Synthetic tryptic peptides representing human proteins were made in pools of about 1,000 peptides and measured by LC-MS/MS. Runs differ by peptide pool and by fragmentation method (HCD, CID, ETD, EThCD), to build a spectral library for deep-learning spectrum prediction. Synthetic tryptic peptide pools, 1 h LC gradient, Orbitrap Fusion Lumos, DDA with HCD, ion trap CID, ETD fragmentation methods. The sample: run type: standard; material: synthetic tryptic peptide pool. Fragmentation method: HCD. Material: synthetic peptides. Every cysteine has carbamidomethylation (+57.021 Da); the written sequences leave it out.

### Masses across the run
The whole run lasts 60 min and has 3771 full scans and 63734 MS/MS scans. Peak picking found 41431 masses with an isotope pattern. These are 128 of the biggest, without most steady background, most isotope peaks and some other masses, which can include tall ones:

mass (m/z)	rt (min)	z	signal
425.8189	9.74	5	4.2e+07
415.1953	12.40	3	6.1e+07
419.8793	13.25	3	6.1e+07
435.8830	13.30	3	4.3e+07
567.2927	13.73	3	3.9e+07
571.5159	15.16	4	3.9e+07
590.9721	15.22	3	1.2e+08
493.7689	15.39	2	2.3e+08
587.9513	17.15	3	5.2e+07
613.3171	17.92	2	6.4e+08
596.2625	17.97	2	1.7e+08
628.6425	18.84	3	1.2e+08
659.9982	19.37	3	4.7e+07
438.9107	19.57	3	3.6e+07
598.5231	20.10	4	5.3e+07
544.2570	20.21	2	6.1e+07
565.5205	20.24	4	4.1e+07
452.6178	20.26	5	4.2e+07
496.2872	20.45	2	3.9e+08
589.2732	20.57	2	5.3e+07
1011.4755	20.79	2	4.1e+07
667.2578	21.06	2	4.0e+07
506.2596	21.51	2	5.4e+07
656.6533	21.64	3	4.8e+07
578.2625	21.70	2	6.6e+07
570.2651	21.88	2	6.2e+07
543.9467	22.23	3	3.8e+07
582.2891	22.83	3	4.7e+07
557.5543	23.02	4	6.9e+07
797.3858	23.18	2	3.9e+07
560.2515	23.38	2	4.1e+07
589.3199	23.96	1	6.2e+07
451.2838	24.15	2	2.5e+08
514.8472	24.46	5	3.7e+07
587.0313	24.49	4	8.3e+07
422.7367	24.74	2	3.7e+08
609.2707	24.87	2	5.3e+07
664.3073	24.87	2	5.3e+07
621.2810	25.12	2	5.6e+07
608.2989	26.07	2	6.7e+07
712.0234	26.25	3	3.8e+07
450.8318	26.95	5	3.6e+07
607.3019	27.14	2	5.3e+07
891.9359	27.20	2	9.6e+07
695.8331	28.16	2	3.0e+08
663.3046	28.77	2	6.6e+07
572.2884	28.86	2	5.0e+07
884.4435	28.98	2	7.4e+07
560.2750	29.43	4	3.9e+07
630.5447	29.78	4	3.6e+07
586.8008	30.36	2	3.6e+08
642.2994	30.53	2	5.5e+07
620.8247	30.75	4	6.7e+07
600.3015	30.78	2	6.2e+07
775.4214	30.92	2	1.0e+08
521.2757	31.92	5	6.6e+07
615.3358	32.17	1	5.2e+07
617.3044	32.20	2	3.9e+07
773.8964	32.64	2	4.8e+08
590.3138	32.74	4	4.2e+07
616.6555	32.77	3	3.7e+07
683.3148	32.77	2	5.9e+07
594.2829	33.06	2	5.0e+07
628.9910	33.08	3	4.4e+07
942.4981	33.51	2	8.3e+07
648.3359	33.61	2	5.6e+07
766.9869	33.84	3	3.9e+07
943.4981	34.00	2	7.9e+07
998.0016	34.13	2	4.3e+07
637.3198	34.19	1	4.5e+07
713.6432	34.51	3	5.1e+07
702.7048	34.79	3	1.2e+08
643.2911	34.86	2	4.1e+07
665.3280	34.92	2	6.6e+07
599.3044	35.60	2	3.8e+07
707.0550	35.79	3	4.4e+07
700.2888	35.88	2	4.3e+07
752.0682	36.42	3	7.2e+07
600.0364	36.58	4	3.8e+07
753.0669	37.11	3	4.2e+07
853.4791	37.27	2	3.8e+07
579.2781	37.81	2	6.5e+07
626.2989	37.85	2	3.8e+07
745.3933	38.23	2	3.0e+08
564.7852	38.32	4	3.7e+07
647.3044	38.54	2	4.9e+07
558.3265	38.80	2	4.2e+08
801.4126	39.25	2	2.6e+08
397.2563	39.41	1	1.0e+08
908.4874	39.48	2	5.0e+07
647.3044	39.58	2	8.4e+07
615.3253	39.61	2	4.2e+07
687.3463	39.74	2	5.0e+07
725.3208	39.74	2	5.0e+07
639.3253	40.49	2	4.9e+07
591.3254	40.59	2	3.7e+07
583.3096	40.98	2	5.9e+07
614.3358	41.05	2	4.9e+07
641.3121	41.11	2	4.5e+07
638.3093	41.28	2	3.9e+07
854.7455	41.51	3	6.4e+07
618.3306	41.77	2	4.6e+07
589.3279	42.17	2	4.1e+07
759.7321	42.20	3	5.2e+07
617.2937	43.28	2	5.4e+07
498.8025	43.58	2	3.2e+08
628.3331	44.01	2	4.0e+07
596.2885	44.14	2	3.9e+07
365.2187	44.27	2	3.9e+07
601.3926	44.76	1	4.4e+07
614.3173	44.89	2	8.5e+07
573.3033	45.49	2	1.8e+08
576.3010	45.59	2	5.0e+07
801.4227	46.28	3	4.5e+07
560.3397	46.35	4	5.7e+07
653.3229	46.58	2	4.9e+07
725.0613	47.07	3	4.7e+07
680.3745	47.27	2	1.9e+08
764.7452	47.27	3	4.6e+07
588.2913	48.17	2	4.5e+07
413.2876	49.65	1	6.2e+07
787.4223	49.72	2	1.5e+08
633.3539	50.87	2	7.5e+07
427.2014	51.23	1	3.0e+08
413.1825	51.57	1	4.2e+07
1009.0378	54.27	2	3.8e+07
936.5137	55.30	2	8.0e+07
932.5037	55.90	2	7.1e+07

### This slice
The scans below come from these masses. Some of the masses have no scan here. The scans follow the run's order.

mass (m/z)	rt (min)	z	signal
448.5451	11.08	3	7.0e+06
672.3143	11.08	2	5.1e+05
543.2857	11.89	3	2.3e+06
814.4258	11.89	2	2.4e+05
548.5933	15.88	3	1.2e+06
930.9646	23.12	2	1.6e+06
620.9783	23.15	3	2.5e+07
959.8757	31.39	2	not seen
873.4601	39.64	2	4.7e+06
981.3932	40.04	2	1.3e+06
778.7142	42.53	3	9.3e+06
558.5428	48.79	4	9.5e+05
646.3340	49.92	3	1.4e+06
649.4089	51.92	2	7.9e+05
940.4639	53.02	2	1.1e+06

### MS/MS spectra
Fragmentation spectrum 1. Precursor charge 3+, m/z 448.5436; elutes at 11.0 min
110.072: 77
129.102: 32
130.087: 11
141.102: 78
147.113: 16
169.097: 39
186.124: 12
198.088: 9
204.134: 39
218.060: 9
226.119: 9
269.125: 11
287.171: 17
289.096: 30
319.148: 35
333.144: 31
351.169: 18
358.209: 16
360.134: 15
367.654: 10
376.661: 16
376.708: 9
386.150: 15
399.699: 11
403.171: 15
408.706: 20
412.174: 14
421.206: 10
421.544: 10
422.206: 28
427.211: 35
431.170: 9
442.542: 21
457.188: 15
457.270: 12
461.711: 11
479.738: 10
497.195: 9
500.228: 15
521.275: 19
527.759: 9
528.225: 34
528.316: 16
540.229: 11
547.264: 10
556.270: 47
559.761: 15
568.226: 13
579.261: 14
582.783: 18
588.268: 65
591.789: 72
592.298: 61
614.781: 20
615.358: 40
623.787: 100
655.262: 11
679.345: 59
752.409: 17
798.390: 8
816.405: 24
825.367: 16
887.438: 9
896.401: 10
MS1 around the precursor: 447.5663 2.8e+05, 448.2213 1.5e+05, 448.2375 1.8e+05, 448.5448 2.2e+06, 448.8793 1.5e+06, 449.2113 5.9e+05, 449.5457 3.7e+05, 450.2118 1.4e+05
Peak assignments: 147.113 y1 +K | 204.134 y2 +G | 351.169 y3 +M(+15.99) | 422.206 y4 +A | 521.275 y5 +V | 679.345 y7 +SA | 816.405 y8 +H | 408.706 y8^2 | 887.438 y9 +A | 479.738 y10^2 +A | 559.761 y11^2 +C | 588.268 y12^2 +G | 623.787 y13^2 +A | 169.097 b2 +PA | 226.119 b3 +G | 386.150 b4 +C | 457.188 b5 +A | 528.225 b6 +A | 333.144 b7^2 +H | 376.661 b8^2 +S | 461.711 b10^2 +AV | 129.102 y1-H2O | 130.087 y1-NH3 | 186.124 y2-H2O | 287.171 y3-CH4SO | 358.209 y4-CH4SO | 457.270 y5-CH4SO | 528.316 y6-CH4SO | 752.409 y8-CH4SO | 798.390 y8-H2O | 376.708 y8-CH4SO^2 | 399.699 y8-H2O^2 | 527.759 y11-CH4SO^2 | 556.270 y12-CH4SO^2 | 579.261 y12-H2O^2 | 591.789 y13-CH4SO^2 | 614.781 y13-H2O^2 | 367.654 b8-H2O^2 | 403.171 b9-H2O^2 | 141.102 a2 | 500.228 a6 | 427.211 precursor-CH4SO^3 | 442.542 precursor-H2O^3 | 218.060 GC internal | 289.096 AGC internal | 360.134 AGCA internal | 110.072 imm(H) | 592.298 y13-CH4SO^2 iso1
Rank 1: PAGCAAHSAVAM(+15.99)GK
Certainty: 0.99

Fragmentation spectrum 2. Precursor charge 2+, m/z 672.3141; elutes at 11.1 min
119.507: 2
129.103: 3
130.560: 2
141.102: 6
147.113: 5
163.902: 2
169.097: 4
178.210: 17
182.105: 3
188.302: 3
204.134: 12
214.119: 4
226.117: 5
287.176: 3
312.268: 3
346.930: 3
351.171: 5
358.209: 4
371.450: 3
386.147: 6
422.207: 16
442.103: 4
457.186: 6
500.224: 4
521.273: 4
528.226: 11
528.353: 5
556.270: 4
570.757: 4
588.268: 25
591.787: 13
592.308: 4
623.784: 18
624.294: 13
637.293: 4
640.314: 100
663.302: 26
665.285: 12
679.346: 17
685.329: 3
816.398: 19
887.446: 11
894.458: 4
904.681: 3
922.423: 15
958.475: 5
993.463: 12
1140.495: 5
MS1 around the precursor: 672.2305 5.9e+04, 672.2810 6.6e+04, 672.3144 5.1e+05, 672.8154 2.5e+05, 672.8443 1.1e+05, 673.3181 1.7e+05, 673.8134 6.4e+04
The same neutral mass as scan 1, in a different charge state and at about the same time. Recurring here: scan 1's y3, y4, y5, y7, y8, y9, y12^2 and y13^2.
Peak assignments: 147.113 y1 +K | 204.134 y2 +G | 351.171 y3 +M(+15.99) | 422.207 y4 +A | 521.273 y5 +V | 592.308 y6 +A | 679.346 y7 +S | 816.398 y8 +H | 887.446 y9 +A | 958.475 y10 +A | 588.268 y12^2 +GC | 623.784 y13^2 +A | 169.097 b2 +PA | 226.117 b3 +G | 386.147 b4 +C | 457.186 b5 +A | 528.226 b6 +A | 665.285 b7 +H | 922.423 b10 +SAV | 993.463 b11 +A | 1140.495 b12 +M(+15.99) | 570.757 b12^2 | 129.103 y1-H2O | 287.176 y3-CH4SO | 358.209 y4-CH4SO | 556.270 y12-CH4SO^2 | 591.787 y13-CH4SO^2 | 141.102 a2 | 500.224 a6 | 637.293 a7 | 640.314 precursor-CH4SO^2 | 663.302 precursor-H2O^2 | 624.294 y13^2 iso1
Rank 1: PAGCAAHSAVAM(+15.99)GK
Certainty: 0.99

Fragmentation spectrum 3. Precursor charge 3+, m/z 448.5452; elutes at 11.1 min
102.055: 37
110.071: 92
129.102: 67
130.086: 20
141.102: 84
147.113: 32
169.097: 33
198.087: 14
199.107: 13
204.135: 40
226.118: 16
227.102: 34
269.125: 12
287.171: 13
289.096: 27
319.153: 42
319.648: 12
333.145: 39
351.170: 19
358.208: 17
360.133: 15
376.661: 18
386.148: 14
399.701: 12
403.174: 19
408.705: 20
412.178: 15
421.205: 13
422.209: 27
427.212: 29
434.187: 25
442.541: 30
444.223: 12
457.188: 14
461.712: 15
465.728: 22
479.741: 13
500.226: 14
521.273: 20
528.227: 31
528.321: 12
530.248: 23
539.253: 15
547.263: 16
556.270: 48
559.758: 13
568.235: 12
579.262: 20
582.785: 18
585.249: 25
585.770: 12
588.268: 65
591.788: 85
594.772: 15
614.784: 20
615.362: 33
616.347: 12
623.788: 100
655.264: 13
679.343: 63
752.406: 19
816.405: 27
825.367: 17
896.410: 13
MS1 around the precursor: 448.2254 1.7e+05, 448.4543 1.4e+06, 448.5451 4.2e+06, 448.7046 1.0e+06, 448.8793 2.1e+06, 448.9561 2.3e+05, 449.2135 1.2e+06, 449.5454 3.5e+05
The same neutral mass as scan 2, in a different charge state and at about the same time. Shared peaks include scan 2's y2, y3, y4, y5, y7, y8, y12^2 and y13^2.
Peak assignments: 147.113 y1 +K | 204.135 y2 +G | 351.170 y3 +M(+15.99) | 422.209 y4 +A | 521.273 y5 +V | 679.343 y7 +SA | 816.405 y8 +H | 408.705 y8^2 | 444.223 y9^2 +A | 479.741 y10^2 +A | 559.758 y11^2 +C | 588.268 y12^2 +G | 623.788 y13^2 +A | 169.097 b2 +PA | 226.118 b3 +G | 386.148 b4 +C | 457.188 b5 +A | 528.227 b6 +A | 333.145 b7^2 +H | 376.661 b8^2 +S | 412.178 b9^2 +A | 461.712 b10^2 +V | 129.102 y1-H2O | 130.086 y1-NH3 | 287.171 y3-CH4SO | 358.208 y4-CH4SO | 528.321 y6-CH4SO | 752.406 y8-CH4SO | 399.701 y8-H2O^2 | 556.270 y12-CH4SO^2 | 579.262 y12-H2O^2 | 591.788 y13-CH4SO^2 | 614.784 y13-H2O^2 | 403.174 b9-H2O^2 | 141.102 a2 | 500.226 a6 | 427.212 precursor-CH4SO^3 | 442.541 precursor-H2O^3 | 289.096 AGC internal | 360.133 AGCA internal | 110.071 imm(H)
Rank 1: PAGCAAHSAVAM(+15.99)GK
Certainty: 0.99

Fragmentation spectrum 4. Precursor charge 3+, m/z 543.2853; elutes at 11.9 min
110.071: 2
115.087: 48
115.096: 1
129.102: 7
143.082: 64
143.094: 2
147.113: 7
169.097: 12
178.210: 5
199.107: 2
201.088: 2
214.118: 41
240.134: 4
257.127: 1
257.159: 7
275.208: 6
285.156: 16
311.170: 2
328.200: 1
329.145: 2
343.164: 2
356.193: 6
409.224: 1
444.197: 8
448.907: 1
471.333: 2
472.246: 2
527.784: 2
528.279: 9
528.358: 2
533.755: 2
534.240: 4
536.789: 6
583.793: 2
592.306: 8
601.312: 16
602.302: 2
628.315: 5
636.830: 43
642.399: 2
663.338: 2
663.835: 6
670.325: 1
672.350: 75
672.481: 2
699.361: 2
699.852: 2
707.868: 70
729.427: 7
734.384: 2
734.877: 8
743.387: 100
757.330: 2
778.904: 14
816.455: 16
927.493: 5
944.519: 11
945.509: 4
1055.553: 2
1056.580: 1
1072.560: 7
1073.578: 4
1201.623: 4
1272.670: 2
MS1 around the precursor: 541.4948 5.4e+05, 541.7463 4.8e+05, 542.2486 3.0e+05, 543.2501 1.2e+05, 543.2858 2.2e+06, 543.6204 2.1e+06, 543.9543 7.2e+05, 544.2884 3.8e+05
Peak assignments: 147.113 y1 +K | 275.208 y2 +K | 471.333 y4 +PV | 642.399 y6 +NG | 729.427 y7 +S | 816.455 y8 +S | 944.519 y9 +Q | 536.789 y10^2 +Q | 1201.623 y11 +E | 601.312 y11^2 | 636.830 y12^2 +A | 672.350 y13^2 +A | 707.868 y14^2 +A | 472.246 y14^3 | 743.387 y15^2 +A | 778.904 y16^2 +A | 143.082 b2 +AA | 214.118 b3 +A | 285.156 b4 +A | 356.193 b5 +A | 129.102 y1-H2O | 927.493 y9-NH3 | 1055.553 y10-NH3 | 527.784 y10-H2O^2 | 528.279 y10-NH3^2 | 592.306 y11-H2O^2 | 628.315 y12-NH3^2 | 663.338 y13-H2O^2 | 663.835 y13-NH3^2 | 699.361 y14-NH3^2 | 734.384 y15-H2O^2 | 734.877 y15-NH3^2 | 409.224 b6-H2O | 115.087 a2 | 257.159 a4 | 328.200 a5 | 201.088 AE internal | 257.127 QQ internal | 329.145 AEQ internal | 343.164 AAAE internal | 699.852 y14-NH3^2 iso1 | 945.509 y9 iso1
Rank 1: AAAAAAEQQSSNGPVKK
Certainty: 0.99

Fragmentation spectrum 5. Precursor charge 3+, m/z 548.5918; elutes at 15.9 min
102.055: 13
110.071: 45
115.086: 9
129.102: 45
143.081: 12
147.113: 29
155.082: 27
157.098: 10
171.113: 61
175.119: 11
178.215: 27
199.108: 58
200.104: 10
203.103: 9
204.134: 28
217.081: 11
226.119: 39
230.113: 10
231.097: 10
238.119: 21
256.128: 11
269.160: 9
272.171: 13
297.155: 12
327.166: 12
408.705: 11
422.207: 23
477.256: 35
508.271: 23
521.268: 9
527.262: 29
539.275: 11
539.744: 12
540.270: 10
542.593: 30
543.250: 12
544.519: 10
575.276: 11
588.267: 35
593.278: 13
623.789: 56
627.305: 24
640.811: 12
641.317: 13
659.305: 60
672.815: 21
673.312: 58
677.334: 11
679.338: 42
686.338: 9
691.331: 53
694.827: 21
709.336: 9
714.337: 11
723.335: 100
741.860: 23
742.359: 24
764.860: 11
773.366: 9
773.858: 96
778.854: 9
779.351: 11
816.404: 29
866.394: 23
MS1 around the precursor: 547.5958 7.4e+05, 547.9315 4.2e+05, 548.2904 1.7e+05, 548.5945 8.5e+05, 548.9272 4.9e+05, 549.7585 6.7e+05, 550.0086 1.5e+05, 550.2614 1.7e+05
Against scan 3, the neutral mass is about 300.14 Da heavier. Shared peaks include scan 3's y2, y4, y5, y7, y8, y8^2, y12^2 and y13^2.
Peak assignments: 147.113 y1 +K | 204.134 y2 +G | 422.207 y4 +AM(+15.99) | 521.268 y5 +V | 679.338 y7 +SA | 816.404 y8 +H | 408.705 y8^2 | 588.267 y12^2 | 623.789 y13^2 +A | 230.113 b3 +TGA | 129.102 y1-H2O | 527.262 precursor-CH4SO^3 | 542.593 precursor-H2O^3 | 200.104 GAA internal | 226.119 PAG internal | 297.155 GAAP internal | 110.071 imm(H)
Rank 1: TGAAPAGCAAHSAVAM(+15.99)GK
Certainty: 0.98

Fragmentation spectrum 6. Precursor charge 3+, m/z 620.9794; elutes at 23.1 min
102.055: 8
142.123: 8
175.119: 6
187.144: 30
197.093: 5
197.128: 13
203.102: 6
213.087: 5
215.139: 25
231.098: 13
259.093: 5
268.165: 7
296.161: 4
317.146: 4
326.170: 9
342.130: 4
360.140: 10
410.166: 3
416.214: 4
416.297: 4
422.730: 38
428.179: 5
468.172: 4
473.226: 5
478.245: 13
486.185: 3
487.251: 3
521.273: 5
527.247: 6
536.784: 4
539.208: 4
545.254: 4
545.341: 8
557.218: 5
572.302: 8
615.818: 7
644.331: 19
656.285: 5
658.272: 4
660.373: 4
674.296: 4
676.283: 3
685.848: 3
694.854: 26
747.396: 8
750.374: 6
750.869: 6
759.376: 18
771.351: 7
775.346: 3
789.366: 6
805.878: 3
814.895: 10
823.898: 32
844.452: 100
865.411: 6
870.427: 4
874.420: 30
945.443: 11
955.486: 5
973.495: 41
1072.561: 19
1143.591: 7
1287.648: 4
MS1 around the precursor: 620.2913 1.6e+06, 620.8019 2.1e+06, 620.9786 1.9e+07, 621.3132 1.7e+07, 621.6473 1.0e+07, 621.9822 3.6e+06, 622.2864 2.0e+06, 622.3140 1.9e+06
Peak assignments: 175.119 y1 +R | 416.297 y3 +IK | 545.341 y4 +E | 660.373 y5 +D | 747.396 y6 +S | 844.452 y7 +P | 422.730 y7^2 | 973.495 y8 +E | 487.251 y8^2 | 1072.561 y9 +V | 536.784 y9^2 | 1143.591 y10 +A | 572.302 y10^2 | 615.818 y11^2 +S | 1287.648 y12 +G | 644.331 y12^2 | 694.854 y13^2 +T | 759.376 y14^2 +E | 823.898 y15^2 +E | 874.420 y16^2 +T | 215.139 b2 +IT | 473.226 b4 +EE | 789.366 b8 | 955.486 y8-H2O | 478.245 y8-H2O^2 | 685.848 y13-H2O^2 | 750.374 y14-H2O^2 | 750.869 y14-NH3^2 | 814.895 y15-H2O^2 | 865.411 y16-H2O^2 | 197.128 b2-H2O | 326.170 b3-H2O | 771.351 b8-H2O | 870.427 b9-H2O | 187.144 a2 | 203.102 TE-CO internal | 213.087 TE-H2O internal | 231.098 TE internal | 259.093 EE internal | 317.146 TGSA internal | 342.130 TEE-H2O internal | 360.140 TEE internal | 102.055 imm(E)
Rank 1: ITEETGSAVEPSDEIKR
Certainty: 0.99

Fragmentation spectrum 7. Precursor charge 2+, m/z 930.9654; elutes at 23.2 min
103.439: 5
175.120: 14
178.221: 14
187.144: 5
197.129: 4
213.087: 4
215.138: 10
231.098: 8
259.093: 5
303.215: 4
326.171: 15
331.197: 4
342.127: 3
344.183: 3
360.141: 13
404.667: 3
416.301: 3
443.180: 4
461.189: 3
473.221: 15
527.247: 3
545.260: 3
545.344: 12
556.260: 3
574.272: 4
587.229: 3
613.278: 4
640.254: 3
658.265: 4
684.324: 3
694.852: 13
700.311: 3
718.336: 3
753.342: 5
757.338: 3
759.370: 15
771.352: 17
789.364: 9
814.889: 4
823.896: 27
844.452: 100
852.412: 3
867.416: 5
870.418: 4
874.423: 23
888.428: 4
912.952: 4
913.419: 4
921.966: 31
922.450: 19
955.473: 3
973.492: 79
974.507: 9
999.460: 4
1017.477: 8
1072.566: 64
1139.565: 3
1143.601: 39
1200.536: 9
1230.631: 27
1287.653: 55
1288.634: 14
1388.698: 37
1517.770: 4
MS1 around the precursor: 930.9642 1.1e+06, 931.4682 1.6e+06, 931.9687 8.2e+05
The same neutral mass as scan 6, at another charge and at about the same time. The peaks in common include scan 6's y8, y9, y10, y12, y13^2, y14^2, y15^2 and y16^2.
Peak assignments: 175.120 y1 +R | 303.215 y2 +K | 416.301 y3 +I | 545.344 y4 +E | 844.452 y7 +PSD | 973.492 y8 +E | 1072.566 y9 +V | 1143.601 y10 +A | 1230.631 y11 +S | 1287.653 y12 +G | 1388.698 y13 +T | 694.852 y13^2 | 1517.770 y14 +E | 759.370 y14^2 | 823.896 y15^2 +E | 874.423 y16^2 +T | 215.138 b2 +IT | 344.183 b3 +E | 473.221 b4 +E | 574.272 b5 +T | 718.336 b7 +GS | 789.364 b8 +A | 888.428 b9 +V | 1017.477 b10 +E | 955.473 y8-H2O | 814.889 y15-H2O^2 | 197.129 b2-H2O | 326.171 b3-H2O | 556.260 b5-H2O | 613.278 b6-H2O | 700.311 b7-H2O | 771.352 b8-H2O | 870.418 b9-H2O | 999.460 b10-H2O | 187.144 a2 | 921.966 precursor-H2O^2 | 922.450 precursor-NH3^2 | 213.087 TE-H2O internal | 231.098 TE internal | 259.093 EE internal | 342.127 TEE-H2O internal | 360.141 TEE internal | 461.189 TEET internal | 974.507 y8 iso1
Rank 1: ITEETGSAVEPSDEIKR
Certainty: 0.99

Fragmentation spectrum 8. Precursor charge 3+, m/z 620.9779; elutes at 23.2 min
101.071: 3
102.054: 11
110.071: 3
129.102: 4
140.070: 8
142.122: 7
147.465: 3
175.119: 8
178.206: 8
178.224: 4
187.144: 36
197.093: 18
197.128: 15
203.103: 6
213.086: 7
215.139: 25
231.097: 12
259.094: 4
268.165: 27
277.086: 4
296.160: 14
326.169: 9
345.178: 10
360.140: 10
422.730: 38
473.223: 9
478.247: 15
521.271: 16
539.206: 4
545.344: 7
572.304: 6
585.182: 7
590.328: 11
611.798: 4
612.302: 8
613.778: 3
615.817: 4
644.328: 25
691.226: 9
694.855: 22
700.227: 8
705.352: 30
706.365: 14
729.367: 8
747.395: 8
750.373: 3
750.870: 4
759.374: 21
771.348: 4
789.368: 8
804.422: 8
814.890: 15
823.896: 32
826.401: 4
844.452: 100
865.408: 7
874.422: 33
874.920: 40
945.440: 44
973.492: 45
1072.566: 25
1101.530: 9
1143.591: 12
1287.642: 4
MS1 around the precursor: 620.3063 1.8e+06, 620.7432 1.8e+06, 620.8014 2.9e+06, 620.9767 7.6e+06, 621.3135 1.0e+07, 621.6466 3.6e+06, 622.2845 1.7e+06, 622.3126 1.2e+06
Same neutral mass as scan 7, in a different charge state and at about the same time. Shared peaks include that scan's y8, y9, y10, y12, y13^2, y14^2, y15^2 and y16^2.
Peak assignments: 175.119 y1 +R | 545.344 y4 +EIK | 747.395 y6 +SD | 844.452 y7 +P | 422.730 y7^2 | 973.492 y8 +E | 1072.566 y9 +V | 1143.591 y10 +A | 572.304 y10^2 | 615.817 y11^2 +S | 1287.642 y12 +G | 644.328 y12^2 | 694.855 y13^2 +T | 759.374 y14^2 +E | 823.896 y15^2 +E | 874.422 y16^2 +T | 215.139 b2 +IT | 473.223 b4 +EE | 789.368 b8 | 478.247 y8-H2O^2 | 750.373 y14-H2O^2 | 750.870 y14-NH3^2 | 814.890 y15-H2O^2 | 865.408 y16-H2O^2 | 197.128 b2-H2O | 326.169 b3-H2O | 771.348 b8-H2O | 187.144 a2 | 203.103 TE-CO internal | 213.086 TE-H2O internal | 231.097 TE internal | 259.094 EE internal | 360.140 TEE internal | 102.054 imm(E) | 874.920 y16^2 iso1
Rank 1: ITEETGSAVEPSDEIKR
Certainty: 0.99

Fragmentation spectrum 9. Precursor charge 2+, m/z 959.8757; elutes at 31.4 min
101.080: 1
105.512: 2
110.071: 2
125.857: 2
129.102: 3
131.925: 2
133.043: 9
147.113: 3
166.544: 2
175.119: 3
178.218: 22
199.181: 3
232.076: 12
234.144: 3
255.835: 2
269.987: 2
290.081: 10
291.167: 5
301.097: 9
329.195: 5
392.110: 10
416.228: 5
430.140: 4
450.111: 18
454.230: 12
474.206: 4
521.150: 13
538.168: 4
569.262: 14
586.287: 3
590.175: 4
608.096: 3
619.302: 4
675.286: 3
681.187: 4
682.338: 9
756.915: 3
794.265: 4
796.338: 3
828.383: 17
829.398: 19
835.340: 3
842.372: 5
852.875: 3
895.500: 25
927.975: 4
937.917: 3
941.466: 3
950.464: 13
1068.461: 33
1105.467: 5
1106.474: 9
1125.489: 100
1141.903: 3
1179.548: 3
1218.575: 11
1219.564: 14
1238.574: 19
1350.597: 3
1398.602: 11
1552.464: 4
Peak assignments: 147.113 y1 +K | 234.144 y2 +S | 291.167 y3 +G | 454.230 y4 +Y | 569.262 y5 +D | 682.338 y6 +I | 842.372 y7 +C | 1068.461 y9 +PE | 1125.489 y10 +G | 1238.574 y11 +I | 1398.602 y12 +C | 232.076 b2 +AC | 392.110 b3 +C | 521.150 b4 +E | 681.187 b5 +C | 794.265 b6 +I | 129.102 y1-H2O | 835.340 y14-H2O^2 | 290.081 CE internal | 450.111 CCE internal | 133.043 imm(C(cam))
Rank 1: ACCECIGPECIDYGSK
Certainty: 0.99

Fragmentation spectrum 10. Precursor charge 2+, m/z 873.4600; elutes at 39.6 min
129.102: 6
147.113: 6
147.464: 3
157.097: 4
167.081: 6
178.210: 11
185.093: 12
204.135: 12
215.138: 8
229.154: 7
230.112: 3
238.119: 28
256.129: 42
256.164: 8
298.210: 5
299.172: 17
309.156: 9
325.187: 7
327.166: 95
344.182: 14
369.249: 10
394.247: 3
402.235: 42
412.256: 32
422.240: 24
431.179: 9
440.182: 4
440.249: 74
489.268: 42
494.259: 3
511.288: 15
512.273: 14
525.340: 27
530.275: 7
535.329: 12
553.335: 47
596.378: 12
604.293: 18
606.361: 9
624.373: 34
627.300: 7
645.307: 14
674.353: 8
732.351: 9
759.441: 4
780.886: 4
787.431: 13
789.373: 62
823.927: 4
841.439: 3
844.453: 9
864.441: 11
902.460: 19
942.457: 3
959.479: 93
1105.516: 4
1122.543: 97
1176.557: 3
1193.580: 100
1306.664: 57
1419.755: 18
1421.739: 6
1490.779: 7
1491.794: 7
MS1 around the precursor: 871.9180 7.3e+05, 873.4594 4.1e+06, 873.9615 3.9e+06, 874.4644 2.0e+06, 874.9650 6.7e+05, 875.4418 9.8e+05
Peak assignments: 147.113 y1 +K | 204.135 y2 +G | 402.235 y4 +PT | 489.268 y5 +S | 604.293 y6 +D | 732.351 y7 +Q | 789.373 y8 +G | 902.460 y9 +I | 959.479 y10 +G | 1122.543 y11 +Y | 1193.580 y12 +A | 1306.664 y13 +L | 1419.755 y14 +L | 1490.779 y15 +A | 185.093 b2 +PS | 256.129 b3 +A | 327.166 b4 +A | 440.249 b5 +L | 553.335 b6 +L | 624.373 b7 +A | 787.431 b8 +Y | 844.453 b9 +G | 129.102 y1-H2O | 942.457 y10-NH3 | 1105.516 y11-NH3 | 1176.557 y12-NH3 | 167.081 b2-H2O | 238.119 b3-H2O | 309.156 b4-H2O | 422.240 b5-H2O | 535.329 b6-H2O | 606.361 b7-H2O | 157.097 a2 | 299.172 a4 | 412.256 a5 | 525.340 a6 | 596.378 a7 | 759.441 a8 | 230.112 SAA internal | 256.164 AAL internal | 298.210 ALL internal | 369.249 AALL internal | 1491.794 y15 iso1
Rank 1: PSAALLAYGIGQDSPTGK
Certainty: 0.99

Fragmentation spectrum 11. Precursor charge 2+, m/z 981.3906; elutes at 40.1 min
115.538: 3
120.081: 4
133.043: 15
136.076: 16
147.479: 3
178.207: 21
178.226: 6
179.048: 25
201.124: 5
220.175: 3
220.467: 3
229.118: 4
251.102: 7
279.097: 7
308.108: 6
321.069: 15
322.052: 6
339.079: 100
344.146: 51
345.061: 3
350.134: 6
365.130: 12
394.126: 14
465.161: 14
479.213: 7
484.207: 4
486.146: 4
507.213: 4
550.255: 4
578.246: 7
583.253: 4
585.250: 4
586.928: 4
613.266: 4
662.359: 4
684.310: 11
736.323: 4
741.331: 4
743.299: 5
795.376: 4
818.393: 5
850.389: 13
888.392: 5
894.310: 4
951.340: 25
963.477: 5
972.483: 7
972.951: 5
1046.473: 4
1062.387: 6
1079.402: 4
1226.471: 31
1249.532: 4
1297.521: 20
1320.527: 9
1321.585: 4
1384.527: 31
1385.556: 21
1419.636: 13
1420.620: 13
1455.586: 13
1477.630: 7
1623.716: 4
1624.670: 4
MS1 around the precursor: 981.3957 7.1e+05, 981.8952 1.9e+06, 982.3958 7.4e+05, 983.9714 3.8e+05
Peak assignments: 179.048 y1 +C | 339.079 y2 +C | 486.146 y3 +F | 894.310 y7 | 951.340 y8 +G | 1079.402 y9 +Q | 1226.471 y10 +F | 1297.521 y11 +A | 1384.527 y12 +S | 1455.586 y13 +A | 229.118 b2 +LD | 344.146 b3 +D | 507.213 b4 +Y | 578.246 b5 +A | 736.323 b7 +SA | 1320.527 b12 | 1419.636 b13 +V | 1623.716 b15 +GF | 321.069 y2-H2O | 1062.387 y9-NH3 | 201.124 a2 | 479.213 a4 | 550.255 a5 | 251.102 DY-CO internal | 279.097 DY internal | 308.108 FC internal | 350.134 DYA internal | 365.130 GFC internal | 394.126 DDY internal | 465.161 DDYA internal | 120.081 imm(F) | 133.043 imm(C(cam)) | 136.076 imm(Y) | 1420.620 b13 iso1
Rank 1: LDDYASAFQGHDVGFCC
Certainty: 0.99

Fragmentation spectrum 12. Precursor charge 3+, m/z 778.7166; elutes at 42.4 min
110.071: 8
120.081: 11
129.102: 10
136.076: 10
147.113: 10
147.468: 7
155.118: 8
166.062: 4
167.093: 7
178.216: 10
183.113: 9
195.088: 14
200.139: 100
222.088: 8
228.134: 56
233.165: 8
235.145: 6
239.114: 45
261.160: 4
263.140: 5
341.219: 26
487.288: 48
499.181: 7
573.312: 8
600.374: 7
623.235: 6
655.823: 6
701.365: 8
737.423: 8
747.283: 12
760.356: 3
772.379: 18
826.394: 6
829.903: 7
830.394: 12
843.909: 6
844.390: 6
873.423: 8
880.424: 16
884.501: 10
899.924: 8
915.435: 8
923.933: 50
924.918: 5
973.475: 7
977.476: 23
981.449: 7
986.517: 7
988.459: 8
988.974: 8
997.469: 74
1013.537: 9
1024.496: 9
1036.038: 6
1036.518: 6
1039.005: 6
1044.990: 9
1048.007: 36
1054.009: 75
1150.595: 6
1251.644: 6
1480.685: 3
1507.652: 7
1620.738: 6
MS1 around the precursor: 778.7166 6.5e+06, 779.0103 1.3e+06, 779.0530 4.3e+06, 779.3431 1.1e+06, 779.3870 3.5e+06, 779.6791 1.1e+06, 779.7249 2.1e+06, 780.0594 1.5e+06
Peak assignments: 147.113 y1 +K | 487.288 y5 | 600.374 y6 +L | 737.423 y7 +H | 884.501 y8 +F | 1013.537 y9 +E | 1150.595 y10 +H | 1251.644 y11 +T | 772.379 y13^2 +YE | 829.903 y14^2 +D | 880.424 y15^2 +T | 923.933 y16^2 +S | 997.469 y17^2 +F | 1054.009 y18^2 +L | 228.134 b2 +NI | 341.219 b3 +L | 1044.990 b18^2 | 129.102 y1-H2O | 235.145 y5-H2O^2 | 988.459 y17-H2O^2 | 915.435 b15-H2O^2 | 200.139 a2 | 233.165 LF-CO internal | 239.114 TH internal | 261.160 LF internal | 110.071 imm(H) | 120.081 imm(F) | 136.076 imm(Y) | 830.394 y14^2 iso1 | 988.974 y17-H2O^2 iso1
Rank 1: NILFSTDYETHEFHLPSGVK
Certainty: 0.99

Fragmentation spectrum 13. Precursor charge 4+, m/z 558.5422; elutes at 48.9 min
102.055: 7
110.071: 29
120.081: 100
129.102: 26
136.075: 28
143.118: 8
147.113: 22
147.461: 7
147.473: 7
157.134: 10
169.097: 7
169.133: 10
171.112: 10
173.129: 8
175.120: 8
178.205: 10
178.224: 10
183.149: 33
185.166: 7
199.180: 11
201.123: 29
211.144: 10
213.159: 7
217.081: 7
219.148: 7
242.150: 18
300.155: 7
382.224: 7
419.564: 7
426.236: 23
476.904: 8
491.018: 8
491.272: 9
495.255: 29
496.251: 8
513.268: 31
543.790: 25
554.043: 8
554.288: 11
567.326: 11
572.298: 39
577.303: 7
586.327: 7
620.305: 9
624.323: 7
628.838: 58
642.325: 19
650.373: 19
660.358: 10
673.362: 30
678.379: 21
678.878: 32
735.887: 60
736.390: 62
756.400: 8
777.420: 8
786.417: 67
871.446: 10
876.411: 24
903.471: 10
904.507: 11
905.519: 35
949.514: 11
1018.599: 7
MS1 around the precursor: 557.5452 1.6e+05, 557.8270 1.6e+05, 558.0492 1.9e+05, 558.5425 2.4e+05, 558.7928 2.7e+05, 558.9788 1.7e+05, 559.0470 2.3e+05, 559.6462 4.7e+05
Peak assignments: 147.113 y1 +K | 586.327 y5 | 673.362 y6 +S | 949.514 y8 +YI | 543.790 y9^2 +H | 572.298 y10^2 +G | 628.838 y11^2 +I | 419.564 y11^3 | 678.379 y12^2 +V | 735.887 y13^2 +D | 903.471 y16^2 +SFT | 426.236 b4 | 513.268 b5 +S | 876.411 b8 +FTD | 129.102 y1-H2O | 777.420 y14-H2O^2 | 495.255 b5-H2O | 496.251 b5-NH3 | 642.325 b6-H2O | 554.043 precursor-H2O^4 | 554.288 precursor-NH3^4 | 143.118 IG-CO internal | 171.112 IG internal | 173.129 SI-CO internal | 185.166 VI-CO internal | 201.123 SI internal | 213.159 VI internal | 217.081 TD internal | 242.150 IQ internal | 102.055 imm(E) | 110.071 imm(H) | 120.081 imm(F) | 136.075 imm(Y) | 678.878 y12^2 iso1 | 736.390 y13^2 iso1
Rank 1: PSIQSFTDVIGHYISGERPK
Certainty: 0.99

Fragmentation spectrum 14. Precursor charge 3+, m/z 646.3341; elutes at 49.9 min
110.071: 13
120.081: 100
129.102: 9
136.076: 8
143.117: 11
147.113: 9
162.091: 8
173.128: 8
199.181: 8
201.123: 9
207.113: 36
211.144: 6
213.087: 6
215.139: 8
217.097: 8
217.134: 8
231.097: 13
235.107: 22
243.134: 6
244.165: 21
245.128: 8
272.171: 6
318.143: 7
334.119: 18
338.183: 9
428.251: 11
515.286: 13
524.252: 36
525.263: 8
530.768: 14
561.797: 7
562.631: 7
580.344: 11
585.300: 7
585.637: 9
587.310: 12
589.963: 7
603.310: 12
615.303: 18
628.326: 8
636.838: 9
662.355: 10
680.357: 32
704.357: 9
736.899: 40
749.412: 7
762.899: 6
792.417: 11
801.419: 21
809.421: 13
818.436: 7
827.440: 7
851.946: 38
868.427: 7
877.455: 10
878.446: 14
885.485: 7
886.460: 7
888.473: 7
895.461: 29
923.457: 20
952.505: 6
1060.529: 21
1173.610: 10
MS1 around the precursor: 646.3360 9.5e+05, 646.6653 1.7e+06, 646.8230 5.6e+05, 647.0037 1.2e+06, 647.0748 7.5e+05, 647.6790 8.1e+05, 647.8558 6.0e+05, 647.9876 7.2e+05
Peak assignments: 147.113 y1 +K | 244.165 y2 +P | 428.251 y4 +PS | 515.286 y5 +S | 662.355 y6 +F | 809.421 y7 +F | 923.457 y8 +N | 1060.529 y9 +H | 530.768 y9^2 | 1173.610 y10 +L | 587.310 y10^2 | 636.838 y11^2 +V | 680.357 y12^2 +S | 736.899 y13^2 +L | 801.419 y14^2 +E | 851.946 y15^2 +T | 895.461 y16^2 +S | 235.107 b2 +FS | 877.455 b8 | 129.102 y1-H2O | 628.326 y11-NH3^2 | 886.460 y16-H2O^2 | 217.097 b2-H2O | 318.143 b3-H2O | 207.113 a2 | 173.128 LS-CO internal | 201.123 LS internal | 213.087 TE-H2O internal | 215.139 EL-CO internal | 231.097 TE internal | 243.134 EL internal | 110.071 imm(H) | 120.081 imm(F)
Rank 1: FSTELSVLHNFFSPSPK
Certainty: 0.99

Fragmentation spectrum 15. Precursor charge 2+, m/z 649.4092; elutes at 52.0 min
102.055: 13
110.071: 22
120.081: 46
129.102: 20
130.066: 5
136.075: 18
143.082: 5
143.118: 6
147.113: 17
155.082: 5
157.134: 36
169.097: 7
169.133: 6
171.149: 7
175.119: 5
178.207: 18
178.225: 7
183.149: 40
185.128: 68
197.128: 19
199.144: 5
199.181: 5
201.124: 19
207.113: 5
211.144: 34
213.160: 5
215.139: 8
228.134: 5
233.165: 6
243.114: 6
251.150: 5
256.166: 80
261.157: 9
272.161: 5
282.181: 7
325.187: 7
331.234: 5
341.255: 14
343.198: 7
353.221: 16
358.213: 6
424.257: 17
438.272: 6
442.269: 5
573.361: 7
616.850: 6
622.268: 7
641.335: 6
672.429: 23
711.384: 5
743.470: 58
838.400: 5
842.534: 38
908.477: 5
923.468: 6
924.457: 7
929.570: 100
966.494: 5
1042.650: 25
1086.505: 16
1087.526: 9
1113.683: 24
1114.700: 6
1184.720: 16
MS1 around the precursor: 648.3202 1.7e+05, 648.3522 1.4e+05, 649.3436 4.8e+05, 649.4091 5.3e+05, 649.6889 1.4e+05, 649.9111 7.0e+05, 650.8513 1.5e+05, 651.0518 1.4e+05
Peak assignments: 147.113 y1 +K | 331.234 y3 +LA | 573.361 y5 +IE | 672.429 y6 +V | 743.470 y7 +A | 842.534 y8 +V | 929.570 y9 +S | 1042.650 y10 +L | 1113.683 y11 +A | 1184.720 y12 +A | 185.128 b2 +LA | 256.166 b3 +A | 129.102 y1-H2O | 201.124 y2-NH3 | 442.269 y4-H2O | 438.272 b5-H2O | 157.134 a2 | 143.082 AA internal | 213.160 VI internal | 272.161 ALS internal | 343.198 AALS internal | 102.055 imm(E) | 1114.700 y11 iso1
Rank 1: LAALSVAVIELAK
Certainty: 0.99

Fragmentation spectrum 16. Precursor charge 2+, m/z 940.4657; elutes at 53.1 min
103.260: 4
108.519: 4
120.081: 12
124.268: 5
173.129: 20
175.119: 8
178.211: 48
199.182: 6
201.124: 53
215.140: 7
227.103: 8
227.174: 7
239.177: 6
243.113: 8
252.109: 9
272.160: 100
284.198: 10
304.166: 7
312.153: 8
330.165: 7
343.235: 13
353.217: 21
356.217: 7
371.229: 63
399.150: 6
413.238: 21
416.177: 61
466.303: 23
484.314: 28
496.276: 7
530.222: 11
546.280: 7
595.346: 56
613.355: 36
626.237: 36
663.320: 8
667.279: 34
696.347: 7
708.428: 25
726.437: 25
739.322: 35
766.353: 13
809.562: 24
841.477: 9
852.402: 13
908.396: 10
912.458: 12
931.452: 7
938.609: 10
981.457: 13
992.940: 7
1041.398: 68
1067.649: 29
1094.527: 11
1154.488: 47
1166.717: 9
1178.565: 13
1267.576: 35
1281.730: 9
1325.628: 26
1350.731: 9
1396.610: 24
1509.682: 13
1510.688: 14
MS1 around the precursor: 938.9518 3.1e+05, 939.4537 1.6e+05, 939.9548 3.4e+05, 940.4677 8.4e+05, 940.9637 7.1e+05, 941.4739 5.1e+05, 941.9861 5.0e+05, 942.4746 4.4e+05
Peak assignments: 416.177 y4 | 530.222 y5 +N | 667.279 y6 +H | 766.353 y7 +V | 1041.398 y9 +CD | 1154.488 y10 +I | 1267.576 y11 +L | 1396.610 y12 +E | 1509.682 y13 +L | 201.124 b2 +SI | 272.160 b3 +A | 371.229 b4 +V | 484.314 b5 +L | 613.355 b6 +E | 726.437 b7 +L | 1350.731 b12 | 399.150 y4-NH3 | 353.217 b4-H2O | 466.303 b5-H2O | 595.346 b6-H2O | 708.428 b7-H2O | 173.129 a2 | 343.235 a4 | 931.452 precursor-H2O^2 | 199.182 LI-CO internal | 227.174 LI internal | 252.109 HN internal | 284.198 IAV internal | 356.217 LEL internal | 413.238 AVLE internal | 1510.688 y13 iso1
Rank 1: SIAVLELICDVHNPGQD
Certainty: 0.99

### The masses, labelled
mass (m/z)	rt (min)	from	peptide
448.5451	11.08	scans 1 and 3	PAGCAAHSAVAM(+15.99)GK
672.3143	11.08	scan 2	PAGCAAHSAVAM(+15.99)GK
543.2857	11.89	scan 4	AAAAAAEQQSSNGPVKK
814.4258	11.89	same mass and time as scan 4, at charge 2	AAAAAAEQQSSNGPVKK
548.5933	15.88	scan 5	TGAAPAGCAAHSAVAM(+15.99)GK
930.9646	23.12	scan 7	ITEETGSAVEPSDEIKR
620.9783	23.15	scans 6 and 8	ITEETGSAVEPSDEIKR
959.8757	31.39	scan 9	ACCECIGPECIDYGSK
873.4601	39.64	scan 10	PSAALLAYGIGQDSPTGK
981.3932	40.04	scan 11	LDDYASAFQGHDVGFCC
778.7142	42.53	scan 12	NILFSTDYETHEFHLPSGVK
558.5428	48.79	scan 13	PSIQSFTDVIGHYISGERPK
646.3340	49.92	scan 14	FSTELSVLHNFFSPSPK
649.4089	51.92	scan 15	LAALSVAVIELAK
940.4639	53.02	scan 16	SIAVLELICDVHNPGQD